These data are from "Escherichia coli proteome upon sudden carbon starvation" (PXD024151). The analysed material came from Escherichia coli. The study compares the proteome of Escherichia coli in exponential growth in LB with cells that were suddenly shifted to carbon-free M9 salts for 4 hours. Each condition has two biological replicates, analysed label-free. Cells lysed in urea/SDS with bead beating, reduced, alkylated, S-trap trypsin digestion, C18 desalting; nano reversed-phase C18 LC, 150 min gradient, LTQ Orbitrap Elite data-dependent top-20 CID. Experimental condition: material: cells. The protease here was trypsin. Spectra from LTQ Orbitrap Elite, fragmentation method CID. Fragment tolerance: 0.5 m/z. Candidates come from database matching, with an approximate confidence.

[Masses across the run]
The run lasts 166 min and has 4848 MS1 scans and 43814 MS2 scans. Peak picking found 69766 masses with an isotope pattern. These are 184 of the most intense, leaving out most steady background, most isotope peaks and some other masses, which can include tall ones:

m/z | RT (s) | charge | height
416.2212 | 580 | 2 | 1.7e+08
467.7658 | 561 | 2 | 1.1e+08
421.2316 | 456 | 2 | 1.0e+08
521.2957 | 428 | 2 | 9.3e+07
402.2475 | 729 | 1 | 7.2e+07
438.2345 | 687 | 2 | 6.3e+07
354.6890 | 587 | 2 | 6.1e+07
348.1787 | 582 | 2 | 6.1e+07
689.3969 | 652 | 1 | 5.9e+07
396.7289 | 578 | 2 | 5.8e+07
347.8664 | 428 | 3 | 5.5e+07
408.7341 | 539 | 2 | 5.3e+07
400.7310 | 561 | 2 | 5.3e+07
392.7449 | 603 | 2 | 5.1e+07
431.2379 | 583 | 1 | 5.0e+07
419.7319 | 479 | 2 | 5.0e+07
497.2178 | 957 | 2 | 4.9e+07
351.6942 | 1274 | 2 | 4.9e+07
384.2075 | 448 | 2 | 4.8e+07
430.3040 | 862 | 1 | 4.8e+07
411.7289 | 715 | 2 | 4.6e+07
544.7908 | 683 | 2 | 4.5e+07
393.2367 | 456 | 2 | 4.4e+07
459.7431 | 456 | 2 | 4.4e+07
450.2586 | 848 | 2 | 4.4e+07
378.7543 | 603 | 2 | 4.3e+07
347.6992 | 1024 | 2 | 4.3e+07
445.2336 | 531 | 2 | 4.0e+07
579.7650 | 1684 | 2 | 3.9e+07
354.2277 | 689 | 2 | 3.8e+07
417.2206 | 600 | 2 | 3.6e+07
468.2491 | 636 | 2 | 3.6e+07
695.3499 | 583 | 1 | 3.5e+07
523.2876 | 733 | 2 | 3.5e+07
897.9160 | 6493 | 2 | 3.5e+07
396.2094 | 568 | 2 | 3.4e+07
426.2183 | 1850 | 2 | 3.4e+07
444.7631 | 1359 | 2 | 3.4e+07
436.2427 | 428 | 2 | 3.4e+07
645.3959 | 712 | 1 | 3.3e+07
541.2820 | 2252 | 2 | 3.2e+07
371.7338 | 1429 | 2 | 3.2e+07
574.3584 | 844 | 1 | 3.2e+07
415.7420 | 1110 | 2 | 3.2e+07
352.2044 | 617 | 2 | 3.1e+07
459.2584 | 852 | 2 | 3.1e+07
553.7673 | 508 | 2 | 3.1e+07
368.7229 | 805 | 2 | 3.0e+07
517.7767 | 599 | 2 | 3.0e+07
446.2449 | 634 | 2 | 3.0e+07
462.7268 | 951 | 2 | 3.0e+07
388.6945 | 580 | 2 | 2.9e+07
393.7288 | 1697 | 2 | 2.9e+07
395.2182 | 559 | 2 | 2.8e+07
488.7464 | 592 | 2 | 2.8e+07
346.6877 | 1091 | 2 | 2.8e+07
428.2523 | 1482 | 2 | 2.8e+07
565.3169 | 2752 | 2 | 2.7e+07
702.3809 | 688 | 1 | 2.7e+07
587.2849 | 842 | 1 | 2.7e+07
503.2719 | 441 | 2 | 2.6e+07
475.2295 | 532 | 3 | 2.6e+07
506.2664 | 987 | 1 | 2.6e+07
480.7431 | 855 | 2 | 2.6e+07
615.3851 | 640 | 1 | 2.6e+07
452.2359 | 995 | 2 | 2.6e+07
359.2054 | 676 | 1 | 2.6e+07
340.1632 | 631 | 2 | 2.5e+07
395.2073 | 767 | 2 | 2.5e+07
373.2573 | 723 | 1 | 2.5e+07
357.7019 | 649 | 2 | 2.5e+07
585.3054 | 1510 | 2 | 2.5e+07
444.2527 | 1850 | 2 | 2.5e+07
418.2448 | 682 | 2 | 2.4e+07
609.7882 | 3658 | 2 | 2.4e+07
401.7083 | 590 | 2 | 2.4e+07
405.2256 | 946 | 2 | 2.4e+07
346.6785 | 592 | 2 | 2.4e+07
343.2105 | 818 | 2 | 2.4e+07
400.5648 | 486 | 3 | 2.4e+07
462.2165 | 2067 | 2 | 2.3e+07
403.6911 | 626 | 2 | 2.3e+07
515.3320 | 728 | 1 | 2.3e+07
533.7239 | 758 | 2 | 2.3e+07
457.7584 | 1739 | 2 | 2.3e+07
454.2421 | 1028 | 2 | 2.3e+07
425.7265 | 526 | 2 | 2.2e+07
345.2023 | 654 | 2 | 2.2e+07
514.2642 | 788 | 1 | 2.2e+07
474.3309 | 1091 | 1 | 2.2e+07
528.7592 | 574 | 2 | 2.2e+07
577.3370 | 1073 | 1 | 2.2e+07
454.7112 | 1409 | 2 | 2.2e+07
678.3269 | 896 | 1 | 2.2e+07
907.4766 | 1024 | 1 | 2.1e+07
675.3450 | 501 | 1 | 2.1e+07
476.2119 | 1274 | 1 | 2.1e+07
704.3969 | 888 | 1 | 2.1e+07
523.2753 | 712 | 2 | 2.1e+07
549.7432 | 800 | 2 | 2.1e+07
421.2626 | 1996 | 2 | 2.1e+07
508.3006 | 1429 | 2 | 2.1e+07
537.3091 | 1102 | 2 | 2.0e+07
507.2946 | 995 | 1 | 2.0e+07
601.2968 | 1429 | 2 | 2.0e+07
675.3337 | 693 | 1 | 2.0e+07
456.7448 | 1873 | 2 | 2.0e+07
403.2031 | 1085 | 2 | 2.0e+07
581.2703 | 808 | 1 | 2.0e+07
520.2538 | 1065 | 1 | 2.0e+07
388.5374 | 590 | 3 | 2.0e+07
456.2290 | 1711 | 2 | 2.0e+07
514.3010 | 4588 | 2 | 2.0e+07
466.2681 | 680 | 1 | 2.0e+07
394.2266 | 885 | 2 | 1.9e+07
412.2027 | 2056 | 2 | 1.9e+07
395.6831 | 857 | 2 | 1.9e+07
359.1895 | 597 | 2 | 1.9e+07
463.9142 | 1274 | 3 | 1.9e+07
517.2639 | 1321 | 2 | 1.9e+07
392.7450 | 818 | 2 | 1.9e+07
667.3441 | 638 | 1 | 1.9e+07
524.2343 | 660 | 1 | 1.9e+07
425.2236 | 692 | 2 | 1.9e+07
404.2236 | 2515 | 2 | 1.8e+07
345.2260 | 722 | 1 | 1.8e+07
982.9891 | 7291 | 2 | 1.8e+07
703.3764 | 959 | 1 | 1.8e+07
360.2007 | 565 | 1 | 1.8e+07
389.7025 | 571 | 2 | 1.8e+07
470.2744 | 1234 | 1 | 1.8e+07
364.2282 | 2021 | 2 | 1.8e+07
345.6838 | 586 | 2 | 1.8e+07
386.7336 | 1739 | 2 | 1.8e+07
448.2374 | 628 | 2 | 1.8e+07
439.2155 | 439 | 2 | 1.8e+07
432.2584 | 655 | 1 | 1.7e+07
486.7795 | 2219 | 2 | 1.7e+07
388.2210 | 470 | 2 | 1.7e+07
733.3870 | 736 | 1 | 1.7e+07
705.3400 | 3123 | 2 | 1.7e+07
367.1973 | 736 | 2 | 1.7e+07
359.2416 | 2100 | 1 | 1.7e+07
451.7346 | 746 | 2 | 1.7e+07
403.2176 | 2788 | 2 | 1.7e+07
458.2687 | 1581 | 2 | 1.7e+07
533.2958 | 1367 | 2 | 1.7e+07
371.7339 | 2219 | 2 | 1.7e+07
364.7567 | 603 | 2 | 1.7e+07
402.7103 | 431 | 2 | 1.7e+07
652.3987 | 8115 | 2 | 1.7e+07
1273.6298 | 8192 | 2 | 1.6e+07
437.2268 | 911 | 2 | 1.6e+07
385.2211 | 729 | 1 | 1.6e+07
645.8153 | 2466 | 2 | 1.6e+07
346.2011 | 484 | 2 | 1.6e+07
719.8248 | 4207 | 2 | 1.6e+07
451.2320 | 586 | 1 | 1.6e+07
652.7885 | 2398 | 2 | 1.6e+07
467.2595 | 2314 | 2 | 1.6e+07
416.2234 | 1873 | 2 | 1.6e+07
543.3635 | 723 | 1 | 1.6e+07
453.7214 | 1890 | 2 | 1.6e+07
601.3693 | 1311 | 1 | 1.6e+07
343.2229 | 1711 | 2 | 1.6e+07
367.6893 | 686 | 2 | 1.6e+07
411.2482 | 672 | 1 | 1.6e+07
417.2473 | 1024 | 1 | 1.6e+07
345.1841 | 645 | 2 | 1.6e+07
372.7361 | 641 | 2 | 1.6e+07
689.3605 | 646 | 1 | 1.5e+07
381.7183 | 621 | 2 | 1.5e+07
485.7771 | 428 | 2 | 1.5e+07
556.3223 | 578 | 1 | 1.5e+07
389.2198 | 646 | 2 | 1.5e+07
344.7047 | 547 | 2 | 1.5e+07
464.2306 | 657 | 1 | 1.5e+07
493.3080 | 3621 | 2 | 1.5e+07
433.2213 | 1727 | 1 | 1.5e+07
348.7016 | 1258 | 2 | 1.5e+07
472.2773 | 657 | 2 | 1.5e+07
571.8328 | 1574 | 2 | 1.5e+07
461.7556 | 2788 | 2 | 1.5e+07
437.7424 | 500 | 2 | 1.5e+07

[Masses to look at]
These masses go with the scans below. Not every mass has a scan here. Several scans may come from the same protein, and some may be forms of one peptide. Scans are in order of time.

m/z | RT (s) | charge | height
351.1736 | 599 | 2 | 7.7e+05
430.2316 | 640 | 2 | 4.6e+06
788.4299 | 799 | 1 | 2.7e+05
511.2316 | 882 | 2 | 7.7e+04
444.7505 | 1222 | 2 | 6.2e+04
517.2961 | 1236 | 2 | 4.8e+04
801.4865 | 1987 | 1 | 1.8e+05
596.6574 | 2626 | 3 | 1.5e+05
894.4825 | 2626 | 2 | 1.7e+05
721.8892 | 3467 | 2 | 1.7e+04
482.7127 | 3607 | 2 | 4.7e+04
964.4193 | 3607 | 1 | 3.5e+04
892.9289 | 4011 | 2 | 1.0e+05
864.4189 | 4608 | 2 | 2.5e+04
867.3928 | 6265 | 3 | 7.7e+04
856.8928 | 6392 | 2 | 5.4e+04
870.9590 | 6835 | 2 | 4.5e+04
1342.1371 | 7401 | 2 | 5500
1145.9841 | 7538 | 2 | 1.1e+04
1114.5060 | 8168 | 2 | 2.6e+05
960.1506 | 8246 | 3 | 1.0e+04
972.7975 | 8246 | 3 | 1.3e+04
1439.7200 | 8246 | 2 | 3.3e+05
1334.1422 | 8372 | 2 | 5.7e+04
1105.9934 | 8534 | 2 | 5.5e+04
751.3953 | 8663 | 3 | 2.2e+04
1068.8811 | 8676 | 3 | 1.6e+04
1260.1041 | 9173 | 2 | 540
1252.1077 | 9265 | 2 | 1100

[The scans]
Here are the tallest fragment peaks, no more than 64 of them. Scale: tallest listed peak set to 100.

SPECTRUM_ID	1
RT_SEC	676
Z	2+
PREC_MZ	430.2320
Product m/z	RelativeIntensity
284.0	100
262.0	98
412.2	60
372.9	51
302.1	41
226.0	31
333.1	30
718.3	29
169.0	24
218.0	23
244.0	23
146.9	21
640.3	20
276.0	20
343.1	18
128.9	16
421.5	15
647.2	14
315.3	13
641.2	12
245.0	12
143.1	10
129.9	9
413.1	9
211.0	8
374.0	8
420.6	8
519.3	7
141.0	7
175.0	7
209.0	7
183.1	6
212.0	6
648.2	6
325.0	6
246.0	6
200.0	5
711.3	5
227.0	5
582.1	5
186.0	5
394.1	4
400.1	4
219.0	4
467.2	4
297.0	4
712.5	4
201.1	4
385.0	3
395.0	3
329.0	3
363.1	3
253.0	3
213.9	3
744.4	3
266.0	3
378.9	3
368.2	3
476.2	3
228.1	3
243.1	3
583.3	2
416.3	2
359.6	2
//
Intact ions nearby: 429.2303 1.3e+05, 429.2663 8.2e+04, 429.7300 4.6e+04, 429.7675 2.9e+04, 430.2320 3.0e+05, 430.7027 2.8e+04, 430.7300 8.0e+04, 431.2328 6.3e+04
Candidate: EDQNLLK - 0.70
Source protein: Low-affinity inorganic phosphate transporter PitB (pitB, P43676), if the peptide is right
Fragment annotation:
* 146.9 = y1
* 244.0 = y4++
* 372.9 = b3
* 128.9 = y1-H2O
* 582.1 = b5-H2O
* 374.0 = b3 M+1
* 583.3 = b5-H2O M+1

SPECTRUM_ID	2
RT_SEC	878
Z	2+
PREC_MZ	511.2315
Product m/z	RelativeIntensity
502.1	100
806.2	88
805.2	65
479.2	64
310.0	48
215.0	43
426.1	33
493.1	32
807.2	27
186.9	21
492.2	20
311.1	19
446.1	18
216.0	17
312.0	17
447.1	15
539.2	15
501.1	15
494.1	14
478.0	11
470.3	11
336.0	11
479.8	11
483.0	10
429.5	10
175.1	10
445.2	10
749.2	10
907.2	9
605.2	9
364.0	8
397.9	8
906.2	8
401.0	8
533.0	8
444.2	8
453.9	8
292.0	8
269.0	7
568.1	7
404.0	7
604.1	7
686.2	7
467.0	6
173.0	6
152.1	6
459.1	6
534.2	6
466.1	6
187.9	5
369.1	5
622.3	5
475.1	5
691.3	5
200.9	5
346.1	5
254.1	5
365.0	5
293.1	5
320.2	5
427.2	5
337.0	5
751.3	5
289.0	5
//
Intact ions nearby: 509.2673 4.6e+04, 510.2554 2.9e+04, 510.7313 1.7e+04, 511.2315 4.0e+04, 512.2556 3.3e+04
Candidate: YGDM(ox)INHR - 0.99
Source protein: Exoribonuclease 2 (rnb, P30850)
Fragment annotation:
* 175.1 = y1
* 426.1 = y3
* 539.2 = y4
* 686.2 = y5
* 401.0 = y6++
* 429.5 = y7++
* 336.0 = b3
* 483.0 = b4
* 502.1 = precursor-H2O++
* 427.2 = y3 M+1

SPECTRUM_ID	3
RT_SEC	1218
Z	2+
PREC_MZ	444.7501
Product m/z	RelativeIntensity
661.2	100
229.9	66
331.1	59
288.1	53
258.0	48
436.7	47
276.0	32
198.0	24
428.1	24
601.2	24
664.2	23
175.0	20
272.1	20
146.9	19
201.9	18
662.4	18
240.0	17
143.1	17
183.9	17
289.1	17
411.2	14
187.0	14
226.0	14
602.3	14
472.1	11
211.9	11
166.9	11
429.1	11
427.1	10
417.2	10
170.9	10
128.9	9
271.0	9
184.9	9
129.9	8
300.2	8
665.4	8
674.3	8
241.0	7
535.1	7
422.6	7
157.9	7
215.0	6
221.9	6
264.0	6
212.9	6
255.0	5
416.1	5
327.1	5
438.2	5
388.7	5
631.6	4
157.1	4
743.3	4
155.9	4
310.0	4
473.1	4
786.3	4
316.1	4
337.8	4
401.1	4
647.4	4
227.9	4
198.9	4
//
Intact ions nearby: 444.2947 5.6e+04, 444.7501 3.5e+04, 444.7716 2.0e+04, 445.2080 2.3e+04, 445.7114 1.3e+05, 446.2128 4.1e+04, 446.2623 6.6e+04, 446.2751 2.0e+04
Candidate: TRVDELR - 0.90
Source protein: Putative cation/proton antiporter YbaL (ybaL, P39830)
Fragment annotation:
* 175.0 = y1
* 288.1 = y2
* 417.2 = y3
* 316.1 = y5++
* 258.0 = b2
* 472.1 = b4
* 601.2 = b5
* 157.1 = y1-H2O
* 157.9 = y1-NH3
* 271.0 = y2-NH3
* 240.0 = b2-H2O
* 229.9 = a2
* 436.7 = precursor-NH3++
* 473.1 = b4 M+1

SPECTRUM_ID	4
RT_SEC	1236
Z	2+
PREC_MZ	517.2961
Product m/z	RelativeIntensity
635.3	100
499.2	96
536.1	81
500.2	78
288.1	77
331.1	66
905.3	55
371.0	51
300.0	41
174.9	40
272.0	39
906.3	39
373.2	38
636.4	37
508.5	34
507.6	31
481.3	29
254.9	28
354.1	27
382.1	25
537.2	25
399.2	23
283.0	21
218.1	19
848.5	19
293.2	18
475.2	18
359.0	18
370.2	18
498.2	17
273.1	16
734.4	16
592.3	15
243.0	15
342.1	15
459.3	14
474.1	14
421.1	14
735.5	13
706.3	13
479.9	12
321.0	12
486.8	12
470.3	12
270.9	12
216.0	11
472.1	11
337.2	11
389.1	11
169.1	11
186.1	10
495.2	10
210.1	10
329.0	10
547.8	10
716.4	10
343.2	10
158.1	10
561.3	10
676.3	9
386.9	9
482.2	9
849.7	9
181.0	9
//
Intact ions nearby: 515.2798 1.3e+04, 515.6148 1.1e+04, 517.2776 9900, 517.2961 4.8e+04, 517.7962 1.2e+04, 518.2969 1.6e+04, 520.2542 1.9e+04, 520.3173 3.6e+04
Candidate: KGNVVYTPR - 0.99
Source protein: Aminodeoxychorismate lyase (pabC, P28305)
Fragment annotation:
* 174.9 = y1
* 373.2 = y3
* 536.1 = y4
* 635.3 = y5
* 734.4 = y6
* 848.5 = y7
* 905.3 = y8
* 186.1 = b2
* 300.0 = b3
* 399.2 = b4
* 498.2 = b5
* 331.1 = b6++
* 169.1 = b2-NH3
* 283.0 = b3-NH3
* 382.1 = b4-NH3
* 481.3 = b5-NH3
* 158.1 = a2 or y1-NH3
* 272.0 = y2 or a3
* 508.5 = precursor-H2O++
* 482.2 = b5-NH3 M+1
* 537.2 = y4 M+1
* 636.4 = y5 M+1
* 849.7 = y7 M+1
* 906.3 = y8 M+1

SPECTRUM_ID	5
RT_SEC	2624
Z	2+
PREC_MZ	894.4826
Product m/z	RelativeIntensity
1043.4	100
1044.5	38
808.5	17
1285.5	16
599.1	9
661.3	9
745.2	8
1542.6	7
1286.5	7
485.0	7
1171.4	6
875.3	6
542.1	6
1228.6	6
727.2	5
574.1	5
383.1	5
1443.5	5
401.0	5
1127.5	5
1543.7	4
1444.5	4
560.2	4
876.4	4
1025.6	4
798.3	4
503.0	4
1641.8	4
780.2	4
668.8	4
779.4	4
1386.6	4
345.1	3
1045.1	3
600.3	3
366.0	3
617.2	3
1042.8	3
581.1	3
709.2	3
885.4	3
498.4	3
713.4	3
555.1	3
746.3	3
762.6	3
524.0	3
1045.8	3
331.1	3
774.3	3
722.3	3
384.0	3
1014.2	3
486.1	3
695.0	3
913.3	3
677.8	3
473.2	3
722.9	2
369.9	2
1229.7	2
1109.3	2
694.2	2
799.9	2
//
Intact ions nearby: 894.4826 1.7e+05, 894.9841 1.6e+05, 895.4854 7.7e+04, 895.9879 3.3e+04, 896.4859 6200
Candidate: GDTAGTGGKPATLSTGAVVK - 0.99
Source protein: Elongation factor P (efp, P0A6N6)
Fragment annotation:
* 345.1 = y3
* 473.2 = y5
* 574.1 = y6
* 661.3 = y7
* 774.3 = y8
* 875.3 = y9
* 1043.4 = y11
* 1171.4 = y12
* 1228.6 = y13
* 1285.5 = y14
* 1386.6 = y15
* 808.5 = y18++
* 503.0 = b6
* 617.2 = b8
* 745.2 = b9
* 913.3 = b11
* 1014.2 = b12
* 1127.5 = b13
* 1443.5 = b17
* 1542.6 = b18
* 485.0 = b6-H2O
* 542.1 = b7-H2O
* 599.1 = b8-H2O
* 727.2 = b9-H2O
* 1109.3 = b13-H2O
* 486.1 = b6-H2O M+1
* 746.3 = b9 M+1
* 876.4 = y9 M+1
* 1044.5 = y11 M+1
* 1229.7 = y13 M+1
* 1286.5 = y14 M+1
* 1444.5 = b17 M+1
* 1543.7 = b18 M+1

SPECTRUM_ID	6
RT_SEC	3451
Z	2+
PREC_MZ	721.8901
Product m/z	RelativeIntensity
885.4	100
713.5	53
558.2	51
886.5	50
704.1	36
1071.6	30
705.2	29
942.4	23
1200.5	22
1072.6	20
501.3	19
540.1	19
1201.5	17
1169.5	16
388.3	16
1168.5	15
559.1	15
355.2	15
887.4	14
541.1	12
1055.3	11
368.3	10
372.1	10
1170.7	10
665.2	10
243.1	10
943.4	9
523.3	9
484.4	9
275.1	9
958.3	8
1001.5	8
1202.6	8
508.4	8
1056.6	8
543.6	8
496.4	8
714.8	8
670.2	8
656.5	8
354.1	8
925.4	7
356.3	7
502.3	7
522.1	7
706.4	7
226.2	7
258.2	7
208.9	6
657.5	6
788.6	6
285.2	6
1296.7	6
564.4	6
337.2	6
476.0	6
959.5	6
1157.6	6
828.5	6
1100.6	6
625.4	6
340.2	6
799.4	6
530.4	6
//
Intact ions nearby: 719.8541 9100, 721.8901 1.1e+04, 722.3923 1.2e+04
Candidate: NKEGEPMGVIIQK - 0.99
Source protein: Arginine--tRNA ligase (argS, Q8XCH2)
Fragment annotation:
* 275.1 = y2
* 388.3 = y3
* 501.3 = y4
* 885.4 = y8
* 1071.6 = y10
* 1200.5 = y11
* 243.1 = b2
* 372.1 = b3
* 558.2 = b5
* 942.4 = b9
* 1055.3 = b10
* 1168.5 = b11
* 1296.7 = b12
* 258.2 = y2-NH3
* 226.2 = b2-NH3
* 354.1 = b3-H2O
* 355.2 = b3-NH3
* 540.1 = b5-H2O
* 925.4 = b9-NH3
* 502.3 = y4 M+1
* 559.1 = b5 M+1
* 886.5 = y8 M+1
* 943.4 = b9 M+1
* 1072.6 = y10 M+1
* 1201.5 = y11 M+1

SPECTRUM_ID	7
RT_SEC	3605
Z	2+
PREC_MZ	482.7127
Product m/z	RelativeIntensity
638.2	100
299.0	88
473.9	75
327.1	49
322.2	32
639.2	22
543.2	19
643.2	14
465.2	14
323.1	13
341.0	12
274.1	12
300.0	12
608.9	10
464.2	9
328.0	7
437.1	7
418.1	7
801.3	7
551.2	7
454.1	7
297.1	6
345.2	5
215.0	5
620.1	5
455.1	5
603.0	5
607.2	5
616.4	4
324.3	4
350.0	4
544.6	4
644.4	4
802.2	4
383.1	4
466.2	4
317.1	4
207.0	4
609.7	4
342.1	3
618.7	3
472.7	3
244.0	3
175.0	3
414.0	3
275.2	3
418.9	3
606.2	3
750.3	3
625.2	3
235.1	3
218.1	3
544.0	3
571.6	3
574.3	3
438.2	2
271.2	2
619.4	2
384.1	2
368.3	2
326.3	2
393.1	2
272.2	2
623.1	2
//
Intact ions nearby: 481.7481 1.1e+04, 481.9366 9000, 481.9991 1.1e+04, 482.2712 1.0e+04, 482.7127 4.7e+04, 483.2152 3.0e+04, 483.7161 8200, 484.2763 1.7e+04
Candidate: YYSNDFR - 0.99
Source protein: Elongation factor P (efp, P0A6N6)
Fragment annotation:
* 175.0 = y1
* 322.2 = y2
* 437.1 = y3
* 551.2 = y4
* 638.2 = y5
* 801.3 = y6
* 327.1 = b2
* 414.0 = b3
* 643.2 = b5
* 625.2 = b5-H2O
* 299.0 = a2
* 473.9 = precursor-H2O++
* 438.2 = y3 M+1
* 639.2 = y5 M+1
* 802.2 = y6 M+1

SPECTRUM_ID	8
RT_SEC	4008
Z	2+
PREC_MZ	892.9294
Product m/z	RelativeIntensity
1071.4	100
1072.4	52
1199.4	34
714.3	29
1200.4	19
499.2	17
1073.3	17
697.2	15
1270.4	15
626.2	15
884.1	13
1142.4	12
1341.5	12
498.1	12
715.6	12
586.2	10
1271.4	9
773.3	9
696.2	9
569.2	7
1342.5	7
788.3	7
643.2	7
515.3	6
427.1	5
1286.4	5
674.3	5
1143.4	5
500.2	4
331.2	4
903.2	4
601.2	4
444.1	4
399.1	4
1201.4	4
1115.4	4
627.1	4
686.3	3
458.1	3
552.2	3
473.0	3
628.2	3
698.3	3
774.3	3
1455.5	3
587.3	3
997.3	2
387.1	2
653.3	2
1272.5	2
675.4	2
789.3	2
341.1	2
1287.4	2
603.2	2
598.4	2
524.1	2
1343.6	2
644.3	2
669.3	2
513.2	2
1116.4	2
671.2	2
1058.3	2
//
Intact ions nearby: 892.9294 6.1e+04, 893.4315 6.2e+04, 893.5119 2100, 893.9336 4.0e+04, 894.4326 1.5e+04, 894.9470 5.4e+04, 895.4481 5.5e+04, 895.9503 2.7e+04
Candidate: QAMIAAGAPADC(cam)EPQVR - 0.99
Source protein: Arginine--tRNA ligase (argS, Q8XCH2)
Fragment annotation:
* 499.2 = y4
* 628.2 = y5
* 788.3 = y6
* 903.2 = y7
* 1071.4 = y9
* 1142.4 = y10
* 1199.4 = y11
* 1270.4 = y12
* 1341.5 = y13
* 331.2 = b3
* 444.1 = b4
* 515.3 = b5
* 586.2 = b6
* 643.2 = b7
* 714.3 = b8
* 997.3 = b11
* 1286.4 = b13
* 427.1 = b4-NH3
* 498.1 = b5-NH3
* 569.2 = b6-NH3
* 626.2 = b7-NH3
* 696.2 = b8-H2O
* 697.2 = b8-NH3
* 686.3 = a8
* 884.1 = precursor-H2O++
* 500.2 = y4 M+1
* 587.3 = b6 M+1
* 627.1 = b7-NH3 M+1
* 644.3 = b7 M+1
* 698.3 = b8-NH3 M+1
* 789.3 = y6 M+1
* 1072.4 = y9 M+1
* 1143.4 = y10 M+1
* 1200.4 = y11 M+1
* 1271.4 = y12 M+1
* 1287.4 = b13 M+1
* 1342.5 = y13 M+1

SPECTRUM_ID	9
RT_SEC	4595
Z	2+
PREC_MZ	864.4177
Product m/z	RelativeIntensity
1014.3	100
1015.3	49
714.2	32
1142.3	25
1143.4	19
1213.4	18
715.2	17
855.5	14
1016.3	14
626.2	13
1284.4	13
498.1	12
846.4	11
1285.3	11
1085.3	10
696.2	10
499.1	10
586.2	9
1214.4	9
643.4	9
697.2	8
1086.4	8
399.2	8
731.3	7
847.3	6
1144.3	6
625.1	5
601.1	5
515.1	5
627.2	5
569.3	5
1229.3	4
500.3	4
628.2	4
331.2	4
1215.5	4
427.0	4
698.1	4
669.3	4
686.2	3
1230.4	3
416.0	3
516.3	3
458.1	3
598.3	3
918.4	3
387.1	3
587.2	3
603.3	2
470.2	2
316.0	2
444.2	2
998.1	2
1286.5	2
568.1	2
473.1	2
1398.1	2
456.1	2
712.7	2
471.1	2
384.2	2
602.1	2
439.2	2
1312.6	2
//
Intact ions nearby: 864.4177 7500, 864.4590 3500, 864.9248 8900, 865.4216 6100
Against scan 8, the neutral mass is about 57.02 Da lighter. The peaks in common include that scan's b3, b4, b5, b6, b7 and b8. Moved by the same mass: that scan's b13 to 1229.3, y6 to 731.3, y7 to 846.4, y9 to 1014.3, y10 to 1085.3.
Candidate: QAMIAAGAPADCEPQVR - 0.99
Source protein: Arginine--tRNA ligase (argS, Q8XCH2)
Fragment annotation:
* 731.3 = y6
* 846.4 = y7
* 1014.3 = y9
* 1085.3 = y10
* 1142.3 = y11
* 1213.4 = y12
* 1284.4 = y13
* 331.2 = b3
* 444.2 = b4
* 515.1 = b5
* 586.2 = b6
* 643.4 = b7
* 714.2 = b8
* 1229.3 = b13
* 384.2 = y3-H2O
* 427.0 = b4-NH3
* 498.1 = b5-NH3
* 568.1 = b6-H2O
* 569.3 = b6-NH3
* 625.1 = b7-H2O
* 626.2 = b7-NH3
* 696.2 = b8-H2O
* 416.0 = a4
* 686.2 = a8
* 855.5 = precursor-H2O++
* 587.2 = b6 M+1
* 627.2 = b7-NH3 M+1
* 715.2 = b8 M+1
* 847.3 = y7 M+1
* 1015.3 = y9 M+1
* 1086.4 = y10 M+1
* 1143.4 = y11 M+1
* 1214.4 = y12 M+1
* 1230.4 = b13 M+1
* 1285.3 = y13 M+1

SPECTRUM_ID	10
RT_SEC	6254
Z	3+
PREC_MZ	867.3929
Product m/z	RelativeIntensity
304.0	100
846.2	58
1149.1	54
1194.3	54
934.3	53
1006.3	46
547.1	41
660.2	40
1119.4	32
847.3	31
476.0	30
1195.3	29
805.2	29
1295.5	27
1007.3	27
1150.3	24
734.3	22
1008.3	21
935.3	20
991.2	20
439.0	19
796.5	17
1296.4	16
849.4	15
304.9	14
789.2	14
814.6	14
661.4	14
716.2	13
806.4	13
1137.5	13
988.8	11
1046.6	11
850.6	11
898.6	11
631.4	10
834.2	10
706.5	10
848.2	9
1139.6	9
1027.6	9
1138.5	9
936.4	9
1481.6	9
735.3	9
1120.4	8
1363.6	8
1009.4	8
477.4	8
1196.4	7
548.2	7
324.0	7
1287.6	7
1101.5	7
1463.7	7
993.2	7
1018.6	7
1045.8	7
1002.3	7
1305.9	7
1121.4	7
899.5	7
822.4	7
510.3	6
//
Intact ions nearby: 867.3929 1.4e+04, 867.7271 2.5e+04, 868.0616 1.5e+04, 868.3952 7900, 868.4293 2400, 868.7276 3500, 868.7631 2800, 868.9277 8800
Candidate: (pyro)-QVIDASHAEGKWTGMC(cam)GELAGDER - 0.99
Source protein: Phosphoenolpyruvate-protein phosphotransferase (ptsI, P08839)
Fragment annotation:
* 304.0 = y2
* 476.0 = y4
* 547.1 = y5
* 660.2 = y6
* 789.2 = y7
* 846.2 = y8
* 1006.3 = y9
* 1194.3 = y11
* 1295.5 = y12
* 1481.6 = y13
* 834.2 = y15++
* 898.6 = y16++
* 1002.3 = y18++
* 1045.8 = y19++
* 324.0 = b3
* 439.0 = b4
* 510.3 = b5
* 734.3 = b7
* 934.3 = b9
* 991.2 = b10
* 1119.4 = b11
* 1463.7 = b14
* 1027.6 = b19++
* 1149.1 = b22++
* 993.2 = y18-H2O++
* 716.2 = b7-H2O
* 1101.5 = b11-H2O
* 1018.6 = b19-H2O++
* 805.2 = b8 or y14++
* 548.2 = y5 M+1
* 661.4 = y6 M+1
* 735.3 = b7 M+1
* 847.3 = y8 M+1
* 935.3 = b9 M+1
* 1007.3 = y9 M+1
* 1120.4 = b11 M+1
* 1296.4 = y12 M+1

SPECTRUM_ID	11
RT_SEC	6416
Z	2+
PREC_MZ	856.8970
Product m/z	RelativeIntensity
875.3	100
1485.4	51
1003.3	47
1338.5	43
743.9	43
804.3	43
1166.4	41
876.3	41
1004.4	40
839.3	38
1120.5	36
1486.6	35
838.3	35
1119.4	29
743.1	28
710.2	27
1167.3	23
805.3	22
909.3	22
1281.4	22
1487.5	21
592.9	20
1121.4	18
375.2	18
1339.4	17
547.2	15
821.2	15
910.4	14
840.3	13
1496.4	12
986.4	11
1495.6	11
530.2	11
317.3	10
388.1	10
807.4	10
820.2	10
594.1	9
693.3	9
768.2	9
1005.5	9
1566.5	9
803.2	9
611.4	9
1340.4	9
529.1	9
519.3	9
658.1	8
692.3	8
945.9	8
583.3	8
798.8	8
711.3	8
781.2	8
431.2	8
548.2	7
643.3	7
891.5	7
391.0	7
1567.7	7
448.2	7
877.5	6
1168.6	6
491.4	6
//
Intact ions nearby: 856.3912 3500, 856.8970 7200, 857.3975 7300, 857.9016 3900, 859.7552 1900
Candidate: VQFGDYQAN(-nh3)GMMAVAK - 0.65
Source protein: Arginine--tRNA ligase (argS, Q8XCH2), if the peptide is right
Fragment annotation:
* 317.3 = y3
* 388.1 = y4
* 519.3 = y5
* 804.3 = y8
* 875.3 = y9
* 1003.3 = y10
* 1166.4 = y11
* 1281.4 = y12
* 1338.5 = y13
* 1485.4 = y14
* 807.4 = y15++
* 375.2 = b3
* 547.2 = b5
* 710.2 = b6
* 838.3 = b7
* 909.3 = b8
* 1495.6 = b14
* 1566.5 = b15
* 986.4 = y10-NH3
* 529.1 = b5-H2O
* 530.2 = b5-NH3
* 692.3 = b6-H2O
* 693.3 = b6-NH3
* 820.2 = b7-H2O
* 821.2 = b7-NH3
* 711.3 = b6 M+1
* 805.3 = y8 M+1
* 876.3 = y9 M+1
* 910.4 = b8 M+1
* 1167.3 = y11 M+1
* 1339.4 = y13 M+1
* 1486.6 = y14 M+1
* 1496.4 = b14 M+1

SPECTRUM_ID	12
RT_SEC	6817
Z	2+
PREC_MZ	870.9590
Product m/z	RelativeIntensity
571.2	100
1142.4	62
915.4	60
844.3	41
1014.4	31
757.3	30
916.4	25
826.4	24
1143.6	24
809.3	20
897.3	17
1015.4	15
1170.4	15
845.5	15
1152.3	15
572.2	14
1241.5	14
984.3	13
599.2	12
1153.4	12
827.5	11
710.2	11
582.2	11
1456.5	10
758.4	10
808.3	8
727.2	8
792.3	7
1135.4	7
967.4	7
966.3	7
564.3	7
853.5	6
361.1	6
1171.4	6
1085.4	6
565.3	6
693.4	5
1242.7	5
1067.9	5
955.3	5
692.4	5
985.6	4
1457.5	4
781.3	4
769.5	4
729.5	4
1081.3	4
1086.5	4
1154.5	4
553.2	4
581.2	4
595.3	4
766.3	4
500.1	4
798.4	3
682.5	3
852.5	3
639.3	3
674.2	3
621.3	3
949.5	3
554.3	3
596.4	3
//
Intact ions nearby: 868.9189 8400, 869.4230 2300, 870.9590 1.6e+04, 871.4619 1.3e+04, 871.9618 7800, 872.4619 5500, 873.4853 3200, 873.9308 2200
Candidate: NGISQVGAVASWPIADR - 0.99
Source protein: LPS-assembly protein LptD (lptD, P31554)
Fragment annotation:
* 361.1 = y3
* 571.2 = y5
* 757.3 = y6
* 844.3 = y7
* 915.4 = y8
* 1014.4 = y9
* 1085.4 = y10
* 1142.4 = y11
* 1241.5 = y12
* 621.3 = y12++
* 1456.5 = y14
* 500.1 = b5
* 599.2 = b6
* 727.2 = b8
* 826.4 = b9
* 897.3 = b10
* 984.3 = b11
* 1170.4 = b12
* 553.2 = y5-H2O
* 581.2 = b6-H2O
* 582.2 = b6-NH3
* 639.3 = b7-NH3
* 710.2 = b8-NH3
* 808.3 = b9-H2O
* 809.3 = b9-NH3
* 966.3 = b11-H2O
* 967.4 = b11-NH3
* 572.2 = y5 M+1
* 758.4 = y6 M+1
* 827.5 = b9 M+1
* 845.5 = y7 M+1
* 916.4 = y8 M+1
* 1015.4 = y9 M+1
* 1086.5 = y10 M+1
* 1171.4 = b12 M+1
* 1242.7 = y12 M+1
* 1457.5 = y14 M+1

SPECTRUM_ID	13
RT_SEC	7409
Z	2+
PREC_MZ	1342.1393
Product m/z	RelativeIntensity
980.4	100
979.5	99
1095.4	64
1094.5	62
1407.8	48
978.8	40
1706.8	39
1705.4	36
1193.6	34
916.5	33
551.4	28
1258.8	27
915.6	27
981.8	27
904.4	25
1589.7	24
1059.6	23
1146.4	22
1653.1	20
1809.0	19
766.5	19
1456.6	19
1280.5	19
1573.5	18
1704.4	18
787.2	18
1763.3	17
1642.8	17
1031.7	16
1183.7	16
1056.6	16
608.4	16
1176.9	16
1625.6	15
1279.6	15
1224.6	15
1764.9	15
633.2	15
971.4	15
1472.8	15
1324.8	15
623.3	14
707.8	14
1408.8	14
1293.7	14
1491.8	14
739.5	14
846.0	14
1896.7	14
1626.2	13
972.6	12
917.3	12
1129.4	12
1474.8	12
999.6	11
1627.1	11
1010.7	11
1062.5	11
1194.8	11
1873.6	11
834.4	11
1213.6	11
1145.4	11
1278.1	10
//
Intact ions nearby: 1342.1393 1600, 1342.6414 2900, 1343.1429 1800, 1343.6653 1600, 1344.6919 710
Candidate: YTQGVDEQGNAIDVVDPM(ox)LAEFQK - 0.90
Source protein: D-mannonate oxidoreductase (uxuB, P39160)
Fragment annotation:
* 551.4 = y4
* 979.5 = y8
* 1094.5 = y9
* 1193.6 = y10
* 1407.8 = y12
* 1010.7 = y18++
* 1589.7 = b15
* 904.4 = b8-NH3
* 1145.4 = b11-H2O
* 1472.8 = b14-H2O
* 1146.4 = b11-NH3 or y21++
* 1194.8 = y10 M+1
* 1408.8 = y12 M+1

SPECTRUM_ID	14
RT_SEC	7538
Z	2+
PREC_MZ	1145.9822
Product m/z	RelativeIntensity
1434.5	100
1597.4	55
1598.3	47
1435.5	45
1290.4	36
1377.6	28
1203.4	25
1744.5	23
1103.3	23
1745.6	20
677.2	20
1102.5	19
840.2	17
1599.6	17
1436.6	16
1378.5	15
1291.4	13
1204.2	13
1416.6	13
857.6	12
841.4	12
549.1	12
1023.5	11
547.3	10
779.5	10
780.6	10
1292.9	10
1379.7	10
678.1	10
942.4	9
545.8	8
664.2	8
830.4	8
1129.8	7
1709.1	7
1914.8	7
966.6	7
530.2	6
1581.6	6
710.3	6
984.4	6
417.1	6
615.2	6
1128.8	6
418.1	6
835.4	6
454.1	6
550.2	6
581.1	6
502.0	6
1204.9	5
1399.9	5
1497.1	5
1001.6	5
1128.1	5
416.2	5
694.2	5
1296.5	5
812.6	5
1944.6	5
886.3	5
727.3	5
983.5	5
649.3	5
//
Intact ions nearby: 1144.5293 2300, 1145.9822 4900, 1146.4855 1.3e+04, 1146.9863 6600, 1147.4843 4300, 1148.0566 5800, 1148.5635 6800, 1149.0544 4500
Candidate: MNMGLFYGSSTC(cam)YTEMAAEK - 0.99
Source protein: Flavodoxin 2 (fldB, P0ABY6)
Fragment annotation:
* 549.1 = y5
* 779.5 = y7
* 942.4 = y8
* 1102.5 = y9
* 1203.4 = y10
* 1290.4 = y11
* 1377.6 = y12
* 1434.5 = y13
* 1597.4 = y14
* 1744.5 = y15
* 1914.8 = y17
* 1023.5 = y18++
* 547.3 = b5
* 694.2 = b6
* 1944.6 = b17
* 1416.6 = y13-H2O
* 416.2 = b4-H2O
* 417.1 = b4-NH3
* 530.2 = b5-NH3
* 677.2 = b6-NH3
* 840.2 = b7-NH3
* 983.5 = b9-H2O
* 984.4 = b9-NH3
* 886.3 = a8
* 841.4 = b7-NH3 M+1
* 1204.2 = y10 M+1
* 1291.4 = y11 M+1
* 1378.5 = y12 M+1
* 1435.5 = y13 M+1
* 1598.3 = y14 M+1
* 1745.6 = y15 M+1

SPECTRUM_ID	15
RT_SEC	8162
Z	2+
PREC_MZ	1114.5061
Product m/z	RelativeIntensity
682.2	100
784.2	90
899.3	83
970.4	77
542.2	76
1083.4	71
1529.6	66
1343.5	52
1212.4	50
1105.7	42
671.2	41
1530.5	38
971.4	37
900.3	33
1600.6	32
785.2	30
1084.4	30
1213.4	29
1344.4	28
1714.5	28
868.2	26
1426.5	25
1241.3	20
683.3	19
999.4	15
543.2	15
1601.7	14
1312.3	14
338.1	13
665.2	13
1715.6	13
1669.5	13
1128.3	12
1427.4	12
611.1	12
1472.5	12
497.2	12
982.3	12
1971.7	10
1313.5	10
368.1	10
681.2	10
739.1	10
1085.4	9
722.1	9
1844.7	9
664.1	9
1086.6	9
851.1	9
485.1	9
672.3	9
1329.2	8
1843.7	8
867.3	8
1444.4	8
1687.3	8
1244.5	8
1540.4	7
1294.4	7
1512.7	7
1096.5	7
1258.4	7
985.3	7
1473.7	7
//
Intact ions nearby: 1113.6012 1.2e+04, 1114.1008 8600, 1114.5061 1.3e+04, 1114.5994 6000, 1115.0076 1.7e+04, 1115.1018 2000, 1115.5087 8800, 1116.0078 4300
Candidate: QQQENAGEMELADLEGFYR - 0.99
Source protein: Arginine--tRNA ligase (argS, Q8XCH2)
Fragment annotation:
* 338.1 = y2
* 485.1 = y3
* 542.2 = y4
* 671.2 = y5
* 784.2 = y6
* 899.3 = y7
* 970.4 = y8
* 1083.4 = y9
* 1212.4 = y10
* 1343.5 = y11
* 1472.5 = y12
* 1529.6 = y13
* 1600.6 = y14
* 1843.7 = y16
* 1971.7 = y17
* 1258.4 = b11
* 1444.4 = b13
* 1512.7 = y13-NH3
* 368.1 = b3-NH3
* 497.2 = b4-NH3
* 611.1 = b5-NH3
* 681.2 = b6-H2O
* 682.2 = b6-NH3
* 739.1 = b7-NH3
* 867.3 = b8-H2O
* 868.2 = b8-NH3
* 999.4 = b9-NH3
* 1128.3 = b10-NH3
* 1426.5 = b13-H2O
* 1540.4 = b14-NH3
* 1105.7 = precursor-H2O++
* 543.2 = y4 M+1
* 683.3 = b6-NH3 M+1
* 785.2 = y6 M+1
* 900.3 = y7 M+1
* 971.4 = y8 M+1
* 1084.4 = y9 M+1
* 1213.4 = y10 M+1
* 1344.4 = y11 M+1
* 1530.5 = y13 M+1
* 1601.7 = y14 M+1
* 1844.7 = y16 M+1

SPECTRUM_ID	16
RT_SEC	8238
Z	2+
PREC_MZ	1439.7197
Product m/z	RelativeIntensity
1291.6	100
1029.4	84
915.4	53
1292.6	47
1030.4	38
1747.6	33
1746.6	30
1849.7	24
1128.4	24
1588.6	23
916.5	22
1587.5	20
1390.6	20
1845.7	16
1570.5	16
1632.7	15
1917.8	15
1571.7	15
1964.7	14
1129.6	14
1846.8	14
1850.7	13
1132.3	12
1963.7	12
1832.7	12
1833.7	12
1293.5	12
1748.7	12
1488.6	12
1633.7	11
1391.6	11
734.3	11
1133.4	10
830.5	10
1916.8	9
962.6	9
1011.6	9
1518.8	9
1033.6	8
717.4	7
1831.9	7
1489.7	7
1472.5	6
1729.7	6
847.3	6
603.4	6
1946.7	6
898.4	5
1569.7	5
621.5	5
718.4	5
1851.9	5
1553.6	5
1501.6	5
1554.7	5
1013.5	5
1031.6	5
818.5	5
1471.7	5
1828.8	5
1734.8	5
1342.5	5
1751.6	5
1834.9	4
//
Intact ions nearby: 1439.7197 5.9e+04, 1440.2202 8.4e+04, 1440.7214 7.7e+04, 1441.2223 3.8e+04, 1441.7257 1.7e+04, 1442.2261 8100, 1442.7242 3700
Candidate: NDDYLILDAVNNQVYVNPTNEVIDK - 0.99
Source protein: Phosphoenolpyruvate-protein phosphotransferase (ptsI, P08839)
Fragment annotation:
* 818.5 = y7
* 915.4 = y8
* 1029.4 = y9
* 1128.4 = y10
* 1291.6 = y11
* 1390.6 = y12
* 1518.8 = y13
* 1632.7 = y14
* 1746.6 = y15
* 1845.7 = y16
* 1916.8 = y17
* 734.3 = b6
* 847.3 = b7
* 1132.3 = b10
* 1488.6 = b13
* 1587.5 = b14
* 1849.7 = b16
* 1963.7 = b17
* 898.4 = y8-NH3
* 1501.6 = y13-NH3
* 1729.7 = y15-NH3
* 1828.8 = y16-NH3
* 1342.5 = b12-H2O
* 1471.7 = b13-NH3
* 1569.7 = b14-H2O
* 1570.5 = b14-NH3
* 1832.7 = b16-NH3
* 1946.7 = b17-NH3
* 916.5 = y8 M+1
* 1030.4 = y9 M+1
* 1133.4 = b10 M+1
* 1292.6 = y11 M+1
* 1391.6 = y12 M+1
* 1489.7 = b13 M+1
* 1571.7 = b14-NH3 M+1
* 1588.6 = b14 M+1
* 1633.7 = y14 M+1
* 1747.6 = y15 M+1
* 1833.7 = b16-NH3 M+1
* 1846.8 = y16 M+1
* 1850.7 = b16 M+1
* 1964.7 = b17 M+1

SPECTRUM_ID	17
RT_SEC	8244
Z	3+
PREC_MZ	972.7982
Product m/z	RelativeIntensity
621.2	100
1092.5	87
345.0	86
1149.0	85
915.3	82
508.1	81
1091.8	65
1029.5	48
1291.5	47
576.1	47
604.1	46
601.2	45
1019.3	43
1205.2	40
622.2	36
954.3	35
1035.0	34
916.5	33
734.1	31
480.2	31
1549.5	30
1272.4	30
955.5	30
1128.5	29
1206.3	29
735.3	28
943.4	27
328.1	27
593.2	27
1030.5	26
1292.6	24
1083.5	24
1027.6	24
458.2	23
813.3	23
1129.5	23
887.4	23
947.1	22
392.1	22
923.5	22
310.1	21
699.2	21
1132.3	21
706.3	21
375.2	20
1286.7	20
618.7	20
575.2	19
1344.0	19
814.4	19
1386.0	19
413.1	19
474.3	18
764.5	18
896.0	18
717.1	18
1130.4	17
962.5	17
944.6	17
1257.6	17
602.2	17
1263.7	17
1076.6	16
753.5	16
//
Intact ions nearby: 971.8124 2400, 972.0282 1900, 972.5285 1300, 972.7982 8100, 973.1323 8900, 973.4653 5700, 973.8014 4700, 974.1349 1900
Against scan 16, the neutral mass is about 37.95 Da heavier. Recurring here: that scan's b6, y8, y9, y10 and y11.
Candidate: NDDYLILDAVNNQVYVNPTNEVIDK with a potassium ion in place of a proton (+37.956 Da); the site is not settled - 0.90
Source protein: Phosphoenolpyruvate-protein phosphotransferase (ptsI, P08839)
Fragment annotation:
* 375.2 = y3
* 915.3 = y8
* 458.2 = y8++
* 1029.5 = y9
* 1128.5 = y10
* 1291.5 = y11
* 923.5 = y16++
* 1092.5 = y19++
* 1149.0 = y20++
* 1205.2 = y21++
* 1286.7 = y22++
* 1344.0 = y23++
* 345.0 = b3
* 508.1 = b4
* 621.2 = b5
* 734.1 = b6
* 813.3 = b14++
* 1386.0 = b24++
* 593.2 = a5
* 706.3 = a6
* 717.1 = y6 or b6-NH3
* 622.2 = b5 M+1
* 1030.5 = y9 M+1
* 1129.5 = y10 M+1
* 1292.6 = y11 M+1

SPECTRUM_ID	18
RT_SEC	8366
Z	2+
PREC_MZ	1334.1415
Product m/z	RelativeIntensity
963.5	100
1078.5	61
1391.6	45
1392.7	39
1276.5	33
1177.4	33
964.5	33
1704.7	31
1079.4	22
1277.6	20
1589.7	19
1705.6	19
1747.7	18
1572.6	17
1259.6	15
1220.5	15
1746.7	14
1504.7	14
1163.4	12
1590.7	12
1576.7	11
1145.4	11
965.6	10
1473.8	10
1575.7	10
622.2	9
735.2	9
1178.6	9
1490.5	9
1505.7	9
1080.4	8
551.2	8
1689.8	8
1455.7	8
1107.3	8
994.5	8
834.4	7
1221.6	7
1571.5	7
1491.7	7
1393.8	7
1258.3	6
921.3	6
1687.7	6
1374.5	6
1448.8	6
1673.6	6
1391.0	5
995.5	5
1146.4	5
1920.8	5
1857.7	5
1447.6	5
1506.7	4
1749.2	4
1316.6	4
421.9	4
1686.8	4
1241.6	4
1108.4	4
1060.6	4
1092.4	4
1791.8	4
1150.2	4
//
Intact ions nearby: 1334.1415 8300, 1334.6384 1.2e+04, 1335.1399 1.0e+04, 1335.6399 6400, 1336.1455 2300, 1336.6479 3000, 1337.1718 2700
Compared with scan 13, the neutral mass is about 16.00 Da lighter. Shared peaks include scan 13's b15 and y4. Moved by the same mass: that scan's y8 to 963.5, y9 to 1078.5, y10 to 1177.4, y12 to 1391.6.
Candidate: YTQGVDEQGNAIDVVDPMLAEFQK - 0.99
Source protein: D-mannonate oxidoreductase (uxuB, P39160)
Fragment annotation:
* 551.2 = y4
* 622.2 = y5
* 735.2 = y6
* 963.5 = y8
* 1078.5 = y9
* 1177.4 = y10
* 1391.6 = y12
* 1504.7 = y13
* 1575.7 = y14
* 1689.8 = y15
* 1746.7 = y16
* 921.3 = b8
* 1092.4 = b10
* 1163.4 = b11
* 1490.5 = b14
* 1589.7 = b15
* 1704.7 = b16
* 1259.6 = y11-NH3
* 1145.4 = b11-H2O
* 1571.5 = b15-H2O
* 1572.6 = b15-NH3
* 1686.8 = b16-H2O
* 1687.7 = b16-NH3
* 1276.5 = y11 or b12
* 964.5 = y8 M+1
* 1079.4 = y9 M+1
* 1178.6 = y10 M+1
* 1392.7 = y12 M+1
* 1491.7 = b14 M+1
* 1505.7 = y13 M+1
* 1576.7 = y14 M+1
* 1590.7 = b15 M+1
* 1705.6 = b16 M+1
* 1747.7 = y16 M+1

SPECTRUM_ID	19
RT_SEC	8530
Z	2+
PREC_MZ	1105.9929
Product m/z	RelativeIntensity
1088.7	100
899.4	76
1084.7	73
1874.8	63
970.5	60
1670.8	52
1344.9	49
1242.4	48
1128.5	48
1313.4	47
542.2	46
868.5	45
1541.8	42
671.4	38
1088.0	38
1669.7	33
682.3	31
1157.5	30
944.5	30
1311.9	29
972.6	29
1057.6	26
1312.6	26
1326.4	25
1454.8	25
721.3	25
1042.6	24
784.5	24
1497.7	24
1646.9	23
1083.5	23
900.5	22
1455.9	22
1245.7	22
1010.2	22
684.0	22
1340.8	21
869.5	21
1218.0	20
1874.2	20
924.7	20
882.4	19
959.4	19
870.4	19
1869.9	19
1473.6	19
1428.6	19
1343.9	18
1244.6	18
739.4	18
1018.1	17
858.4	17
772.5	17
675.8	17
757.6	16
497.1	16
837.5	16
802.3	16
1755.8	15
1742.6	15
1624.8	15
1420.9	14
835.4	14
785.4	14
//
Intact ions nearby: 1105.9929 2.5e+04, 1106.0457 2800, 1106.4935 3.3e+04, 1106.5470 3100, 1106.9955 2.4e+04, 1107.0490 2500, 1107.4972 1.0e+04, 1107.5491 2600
Relative to scan 15, this peptide measures about 17.03 Da lighter. Shared peaks include scan 15's y4, y5, y6, y7, y8 and y9.
Candidate: (pyro)-QQQENAGEMELADLEGFYR - 0.99
Source protein: Arginine--tRNA ligase (argS, Q8XCH2)
Fragment annotation:
* 542.2 = y4
* 671.4 = y5
* 784.5 = y6
* 899.4 = y7
* 970.5 = y8
* 1083.5 = y9
* 497.1 = b4
* 682.3 = b6
* 739.4 = b7
* 868.5 = b8
* 1128.5 = b10
* 1312.6 = b12
* 1669.7 = b15
* 882.4 = y7-NH3
* 721.3 = b7-H2O
* 785.4 = y6 M+1
* 869.5 = b8 M+1
* 900.5 = y7 M+1

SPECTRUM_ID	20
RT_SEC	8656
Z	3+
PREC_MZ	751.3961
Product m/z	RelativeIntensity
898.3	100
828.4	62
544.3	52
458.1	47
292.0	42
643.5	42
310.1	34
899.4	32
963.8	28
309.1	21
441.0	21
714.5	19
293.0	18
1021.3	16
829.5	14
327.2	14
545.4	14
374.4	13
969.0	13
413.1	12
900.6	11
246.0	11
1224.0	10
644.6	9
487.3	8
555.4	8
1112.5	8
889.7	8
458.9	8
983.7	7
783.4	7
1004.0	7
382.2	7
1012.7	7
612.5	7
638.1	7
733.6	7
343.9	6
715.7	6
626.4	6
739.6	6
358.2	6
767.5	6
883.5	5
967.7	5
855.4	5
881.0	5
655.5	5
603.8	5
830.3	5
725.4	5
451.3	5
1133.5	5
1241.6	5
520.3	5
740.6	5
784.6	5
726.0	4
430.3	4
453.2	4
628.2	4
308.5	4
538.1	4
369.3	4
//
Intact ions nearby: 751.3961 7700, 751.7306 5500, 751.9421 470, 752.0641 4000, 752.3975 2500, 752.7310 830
Candidate: NPDMPADELEKLANAVGIGAVK - 0.99
Source protein: Arginine--tRNA ligase (argS, Q8XCH2)
Fragment annotation:
* 246.0 = y2
* 374.4 = y4
* 487.3 = y5
* 544.3 = y6
* 643.5 = y7
* 714.5 = y8
* 828.4 = y9
* 898.3 = y18++
* 963.8 = y19++
* 1021.3 = y20++
* 327.2 = b3
* 458.1 = b4
* 1112.5 = b10
* 883.5 = b17++
* 1004.0 = b20++
* 309.1 = b3-H2O
* 310.1 = b3-NH3
* 441.0 = b4-NH3
* 538.1 = b5-NH3
* 458.9 = b4 M+1
* 545.4 = y6 M+1
* 644.6 = y7 M+1
* 715.7 = y8 M+1
* 829.5 = y9 M+1

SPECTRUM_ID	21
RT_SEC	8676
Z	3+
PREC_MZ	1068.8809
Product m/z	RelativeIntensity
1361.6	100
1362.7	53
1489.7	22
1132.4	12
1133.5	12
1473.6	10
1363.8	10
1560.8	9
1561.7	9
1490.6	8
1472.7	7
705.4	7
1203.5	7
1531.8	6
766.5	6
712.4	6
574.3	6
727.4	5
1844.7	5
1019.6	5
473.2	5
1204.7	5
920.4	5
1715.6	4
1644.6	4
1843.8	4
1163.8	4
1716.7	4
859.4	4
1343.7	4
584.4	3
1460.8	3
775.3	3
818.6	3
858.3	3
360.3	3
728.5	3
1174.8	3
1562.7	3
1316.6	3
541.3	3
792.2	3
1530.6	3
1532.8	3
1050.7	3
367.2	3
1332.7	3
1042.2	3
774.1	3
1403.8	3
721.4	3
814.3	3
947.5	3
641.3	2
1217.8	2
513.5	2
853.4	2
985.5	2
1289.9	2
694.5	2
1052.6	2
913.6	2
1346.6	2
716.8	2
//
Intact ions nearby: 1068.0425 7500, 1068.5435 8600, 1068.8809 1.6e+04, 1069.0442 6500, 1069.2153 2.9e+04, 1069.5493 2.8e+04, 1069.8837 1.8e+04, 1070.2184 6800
Candidate: NTNFEDAKVLAEQALAQPTTDELMTLVNK - 0.99
Source protein: Phosphoenolpyruvate-protein phosphotransferase (ptsI, P08839)
Fragment annotation:
* 473.2 = y4
* 574.3 = y5
* 705.4 = y6
* 947.5 = y8
* 1361.6 = y12
* 1489.7 = y13
* 1560.8 = y14
* 792.2 = b7
* 920.4 = b8
* 1132.4 = b10
* 1203.5 = b11
* 1531.8 = b14
* 766.5 = b14++
* 1644.6 = b15
* 858.3 = b16++
* 1843.8 = b17
* 1343.7 = y12-H2O
* 775.3 = b7-NH3
* 1204.7 = b11 M+1
* 1362.7 = y12 M+1
* 1490.6 = y13 M+1
* 1532.8 = b14 M+1
* 1561.7 = y14 M+1
* 1844.7 = b17 M+1

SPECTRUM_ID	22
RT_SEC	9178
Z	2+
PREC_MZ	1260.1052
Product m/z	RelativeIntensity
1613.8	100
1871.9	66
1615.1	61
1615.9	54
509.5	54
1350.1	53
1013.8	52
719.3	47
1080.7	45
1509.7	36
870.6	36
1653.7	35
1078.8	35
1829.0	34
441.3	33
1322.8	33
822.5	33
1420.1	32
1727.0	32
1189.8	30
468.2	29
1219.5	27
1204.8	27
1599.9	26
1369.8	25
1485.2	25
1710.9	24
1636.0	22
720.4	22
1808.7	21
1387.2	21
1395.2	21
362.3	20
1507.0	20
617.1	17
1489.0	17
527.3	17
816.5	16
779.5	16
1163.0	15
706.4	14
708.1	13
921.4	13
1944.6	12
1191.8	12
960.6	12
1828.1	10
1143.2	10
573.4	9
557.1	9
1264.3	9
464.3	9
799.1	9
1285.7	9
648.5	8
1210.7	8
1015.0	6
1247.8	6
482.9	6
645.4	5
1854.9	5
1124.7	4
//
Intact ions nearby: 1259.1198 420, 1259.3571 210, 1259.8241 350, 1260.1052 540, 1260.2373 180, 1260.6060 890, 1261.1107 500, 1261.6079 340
Candidate: M(ox)TLSADGTIEDNIEFFAATIESK - 0.99
Source protein: Exoribonuclease 2 (rnb, P30850)
Fragment annotation:
* 648.5 = y6
* 719.3 = y7
* 1013.8 = y9
* 1369.8 = y12
* 1613.8 = y14
* 1727.0 = y15
* 1828.1 = y16
* 362.3 = b3
* 1653.7 = b15
* 1871.9 = b17
* 1124.7 = y10-H2O
* 617.1 = b6-H2O
* 1247.8 = b12-NH3
* 1854.9 = b17-NH3
* 720.4 = y7 M+1

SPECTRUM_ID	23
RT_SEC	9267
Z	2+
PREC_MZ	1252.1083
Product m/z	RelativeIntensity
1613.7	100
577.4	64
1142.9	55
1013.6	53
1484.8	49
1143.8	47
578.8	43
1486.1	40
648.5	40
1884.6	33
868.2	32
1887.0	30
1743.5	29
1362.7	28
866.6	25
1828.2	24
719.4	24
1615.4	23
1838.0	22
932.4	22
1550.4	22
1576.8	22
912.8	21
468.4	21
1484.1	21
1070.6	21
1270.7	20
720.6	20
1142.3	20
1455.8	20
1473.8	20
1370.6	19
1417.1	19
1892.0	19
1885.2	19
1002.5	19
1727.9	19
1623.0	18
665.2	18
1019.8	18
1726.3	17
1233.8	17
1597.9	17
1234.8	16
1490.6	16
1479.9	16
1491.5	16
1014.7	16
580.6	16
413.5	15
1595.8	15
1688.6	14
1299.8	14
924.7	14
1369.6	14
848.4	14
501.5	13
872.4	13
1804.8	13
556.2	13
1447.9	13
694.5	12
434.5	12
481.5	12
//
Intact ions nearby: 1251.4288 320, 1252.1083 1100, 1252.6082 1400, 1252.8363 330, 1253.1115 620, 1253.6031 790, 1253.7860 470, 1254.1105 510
Compared with scan 22, this peptide measures about 15.99 Da lighter. Shared peaks include that scan's y6, y7, y9, y12, y14 and y16.
Candidate: MTLSADGTIEDNIEFFAATIESK - 0.99
Source protein: Exoribonuclease 2 (rnb, P30850)
Fragment annotation:
* 577.4 = y5
* 648.5 = y6
* 719.4 = y7
* 866.6 = y8
* 1013.6 = y9
* 1142.9 = y10
* 1369.6 = y12
* 1484.8 = y13
* 1613.7 = y14
* 1828.2 = y16
* 1885.2 = y17
* 1019.8 = b10
* 1490.6 = b14
* 1595.8 = y14-H2O
* 872.4 = b9-H2O
* 1473.8 = b14-NH3
* 1838.0 = b17-H2O
* 1014.7 = y9 M+1
* 1143.8 = y10 M+1
* 1491.5 = b14 M+1

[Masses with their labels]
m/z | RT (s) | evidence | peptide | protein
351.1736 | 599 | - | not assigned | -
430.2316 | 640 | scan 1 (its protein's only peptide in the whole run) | EDQNLLK (uncertain) | pitB, if the peptide is right (rests on one peptide)
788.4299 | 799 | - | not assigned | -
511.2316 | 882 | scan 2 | YGDM(ox)INHR | rnb
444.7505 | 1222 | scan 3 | TRVDELR | ybaL
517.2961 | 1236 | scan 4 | KGNVVYTPR | pabC
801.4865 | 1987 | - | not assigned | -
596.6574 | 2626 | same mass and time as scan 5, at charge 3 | GDTAGTGGKPATLSTGAVVK | efp
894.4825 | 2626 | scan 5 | GDTAGTGGKPATLSTGAVVK | efp
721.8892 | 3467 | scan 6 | NKEGEPMGVIIQK | argS
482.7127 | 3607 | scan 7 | YYSNDFR | efp
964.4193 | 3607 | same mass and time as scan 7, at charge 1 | YYSNDFR | efp
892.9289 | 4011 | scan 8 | QAMIAAGAPADC(cam)EPQVR | argS
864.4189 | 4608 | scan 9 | QAMIAAGAPADCEPQVR | argS
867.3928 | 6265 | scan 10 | (pyro)-QVIDASHAEGKWTGMC(cam)GELAGDER | ptsI
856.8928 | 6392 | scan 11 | VQFGDYQAN(-nh3)GMMAVAK (uncertain) | argS, if the peptide is right
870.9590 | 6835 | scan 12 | NGISQVGAVASWPIADR | lptD
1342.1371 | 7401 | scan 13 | YTQGVDEQGNAIDVVDPM(ox)LAEFQK | uxuB
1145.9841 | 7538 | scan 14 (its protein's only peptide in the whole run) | MNMGLFYGSSTC(cam)YTEMAAEK | fldB (rests on one peptide)
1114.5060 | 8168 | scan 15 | QQQENAGEMELADLEGFYR | argS
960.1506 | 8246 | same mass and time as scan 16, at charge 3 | NDDYLILDAVNNQVYVNPTNEVIDK | ptsI
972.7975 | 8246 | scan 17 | NDDYLILDAVNNQVYVNPTNEVIDK + a potassium ion in place of a proton (+37.956 Da) (site open) | ptsI
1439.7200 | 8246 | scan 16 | NDDYLILDAVNNQVYVNPTNEVIDK | ptsI
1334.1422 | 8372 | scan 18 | YTQGVDEQGNAIDVVDPMLAEFQK | uxuB
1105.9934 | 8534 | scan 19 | (pyro)-QQQENAGEMELADLEGFYR | argS
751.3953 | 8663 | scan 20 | NPDMPADELEKLANAVGIGAVK | argS
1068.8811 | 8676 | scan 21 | NTNFEDAKVLAEQALAQPTTDELMTLVNK | ptsI
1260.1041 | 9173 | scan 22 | M(ox)TLSADGTIEDNIEFFAATIESK | rnb
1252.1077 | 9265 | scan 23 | MTLSADGTIEDNIEFFAATIESK | rnb

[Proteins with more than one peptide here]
- Scans 2, 22 and 23: 2 peptides of Exoribonuclease 2 (rnb, P30850). These scans cover residues 286-308 and 502-509 of its 644 residues.
- Scans 5 and 7: 2 peptides of Elongation factor P (efp, P0A6N6). These scans cover residues 4-10 and 144-163 of its 188 residues.
- Scans 6, 8, 9, 15, 19 and 20: 4 peptides of Arginine--tRNA ligase (argS, Q8XCH2). These scans cover residues 13-29, 176-194, 294-306 and 409-430 of its 577 residues. Scan 11 may belong here too.
- Scans 10, 16, 17 and 21: 3 peptides of Phosphoenolpyruvate-protein phosphotransferase (ptsI, P08839). These scans cover residues 214-238, 487-510 and 539-567 of its 575 residues.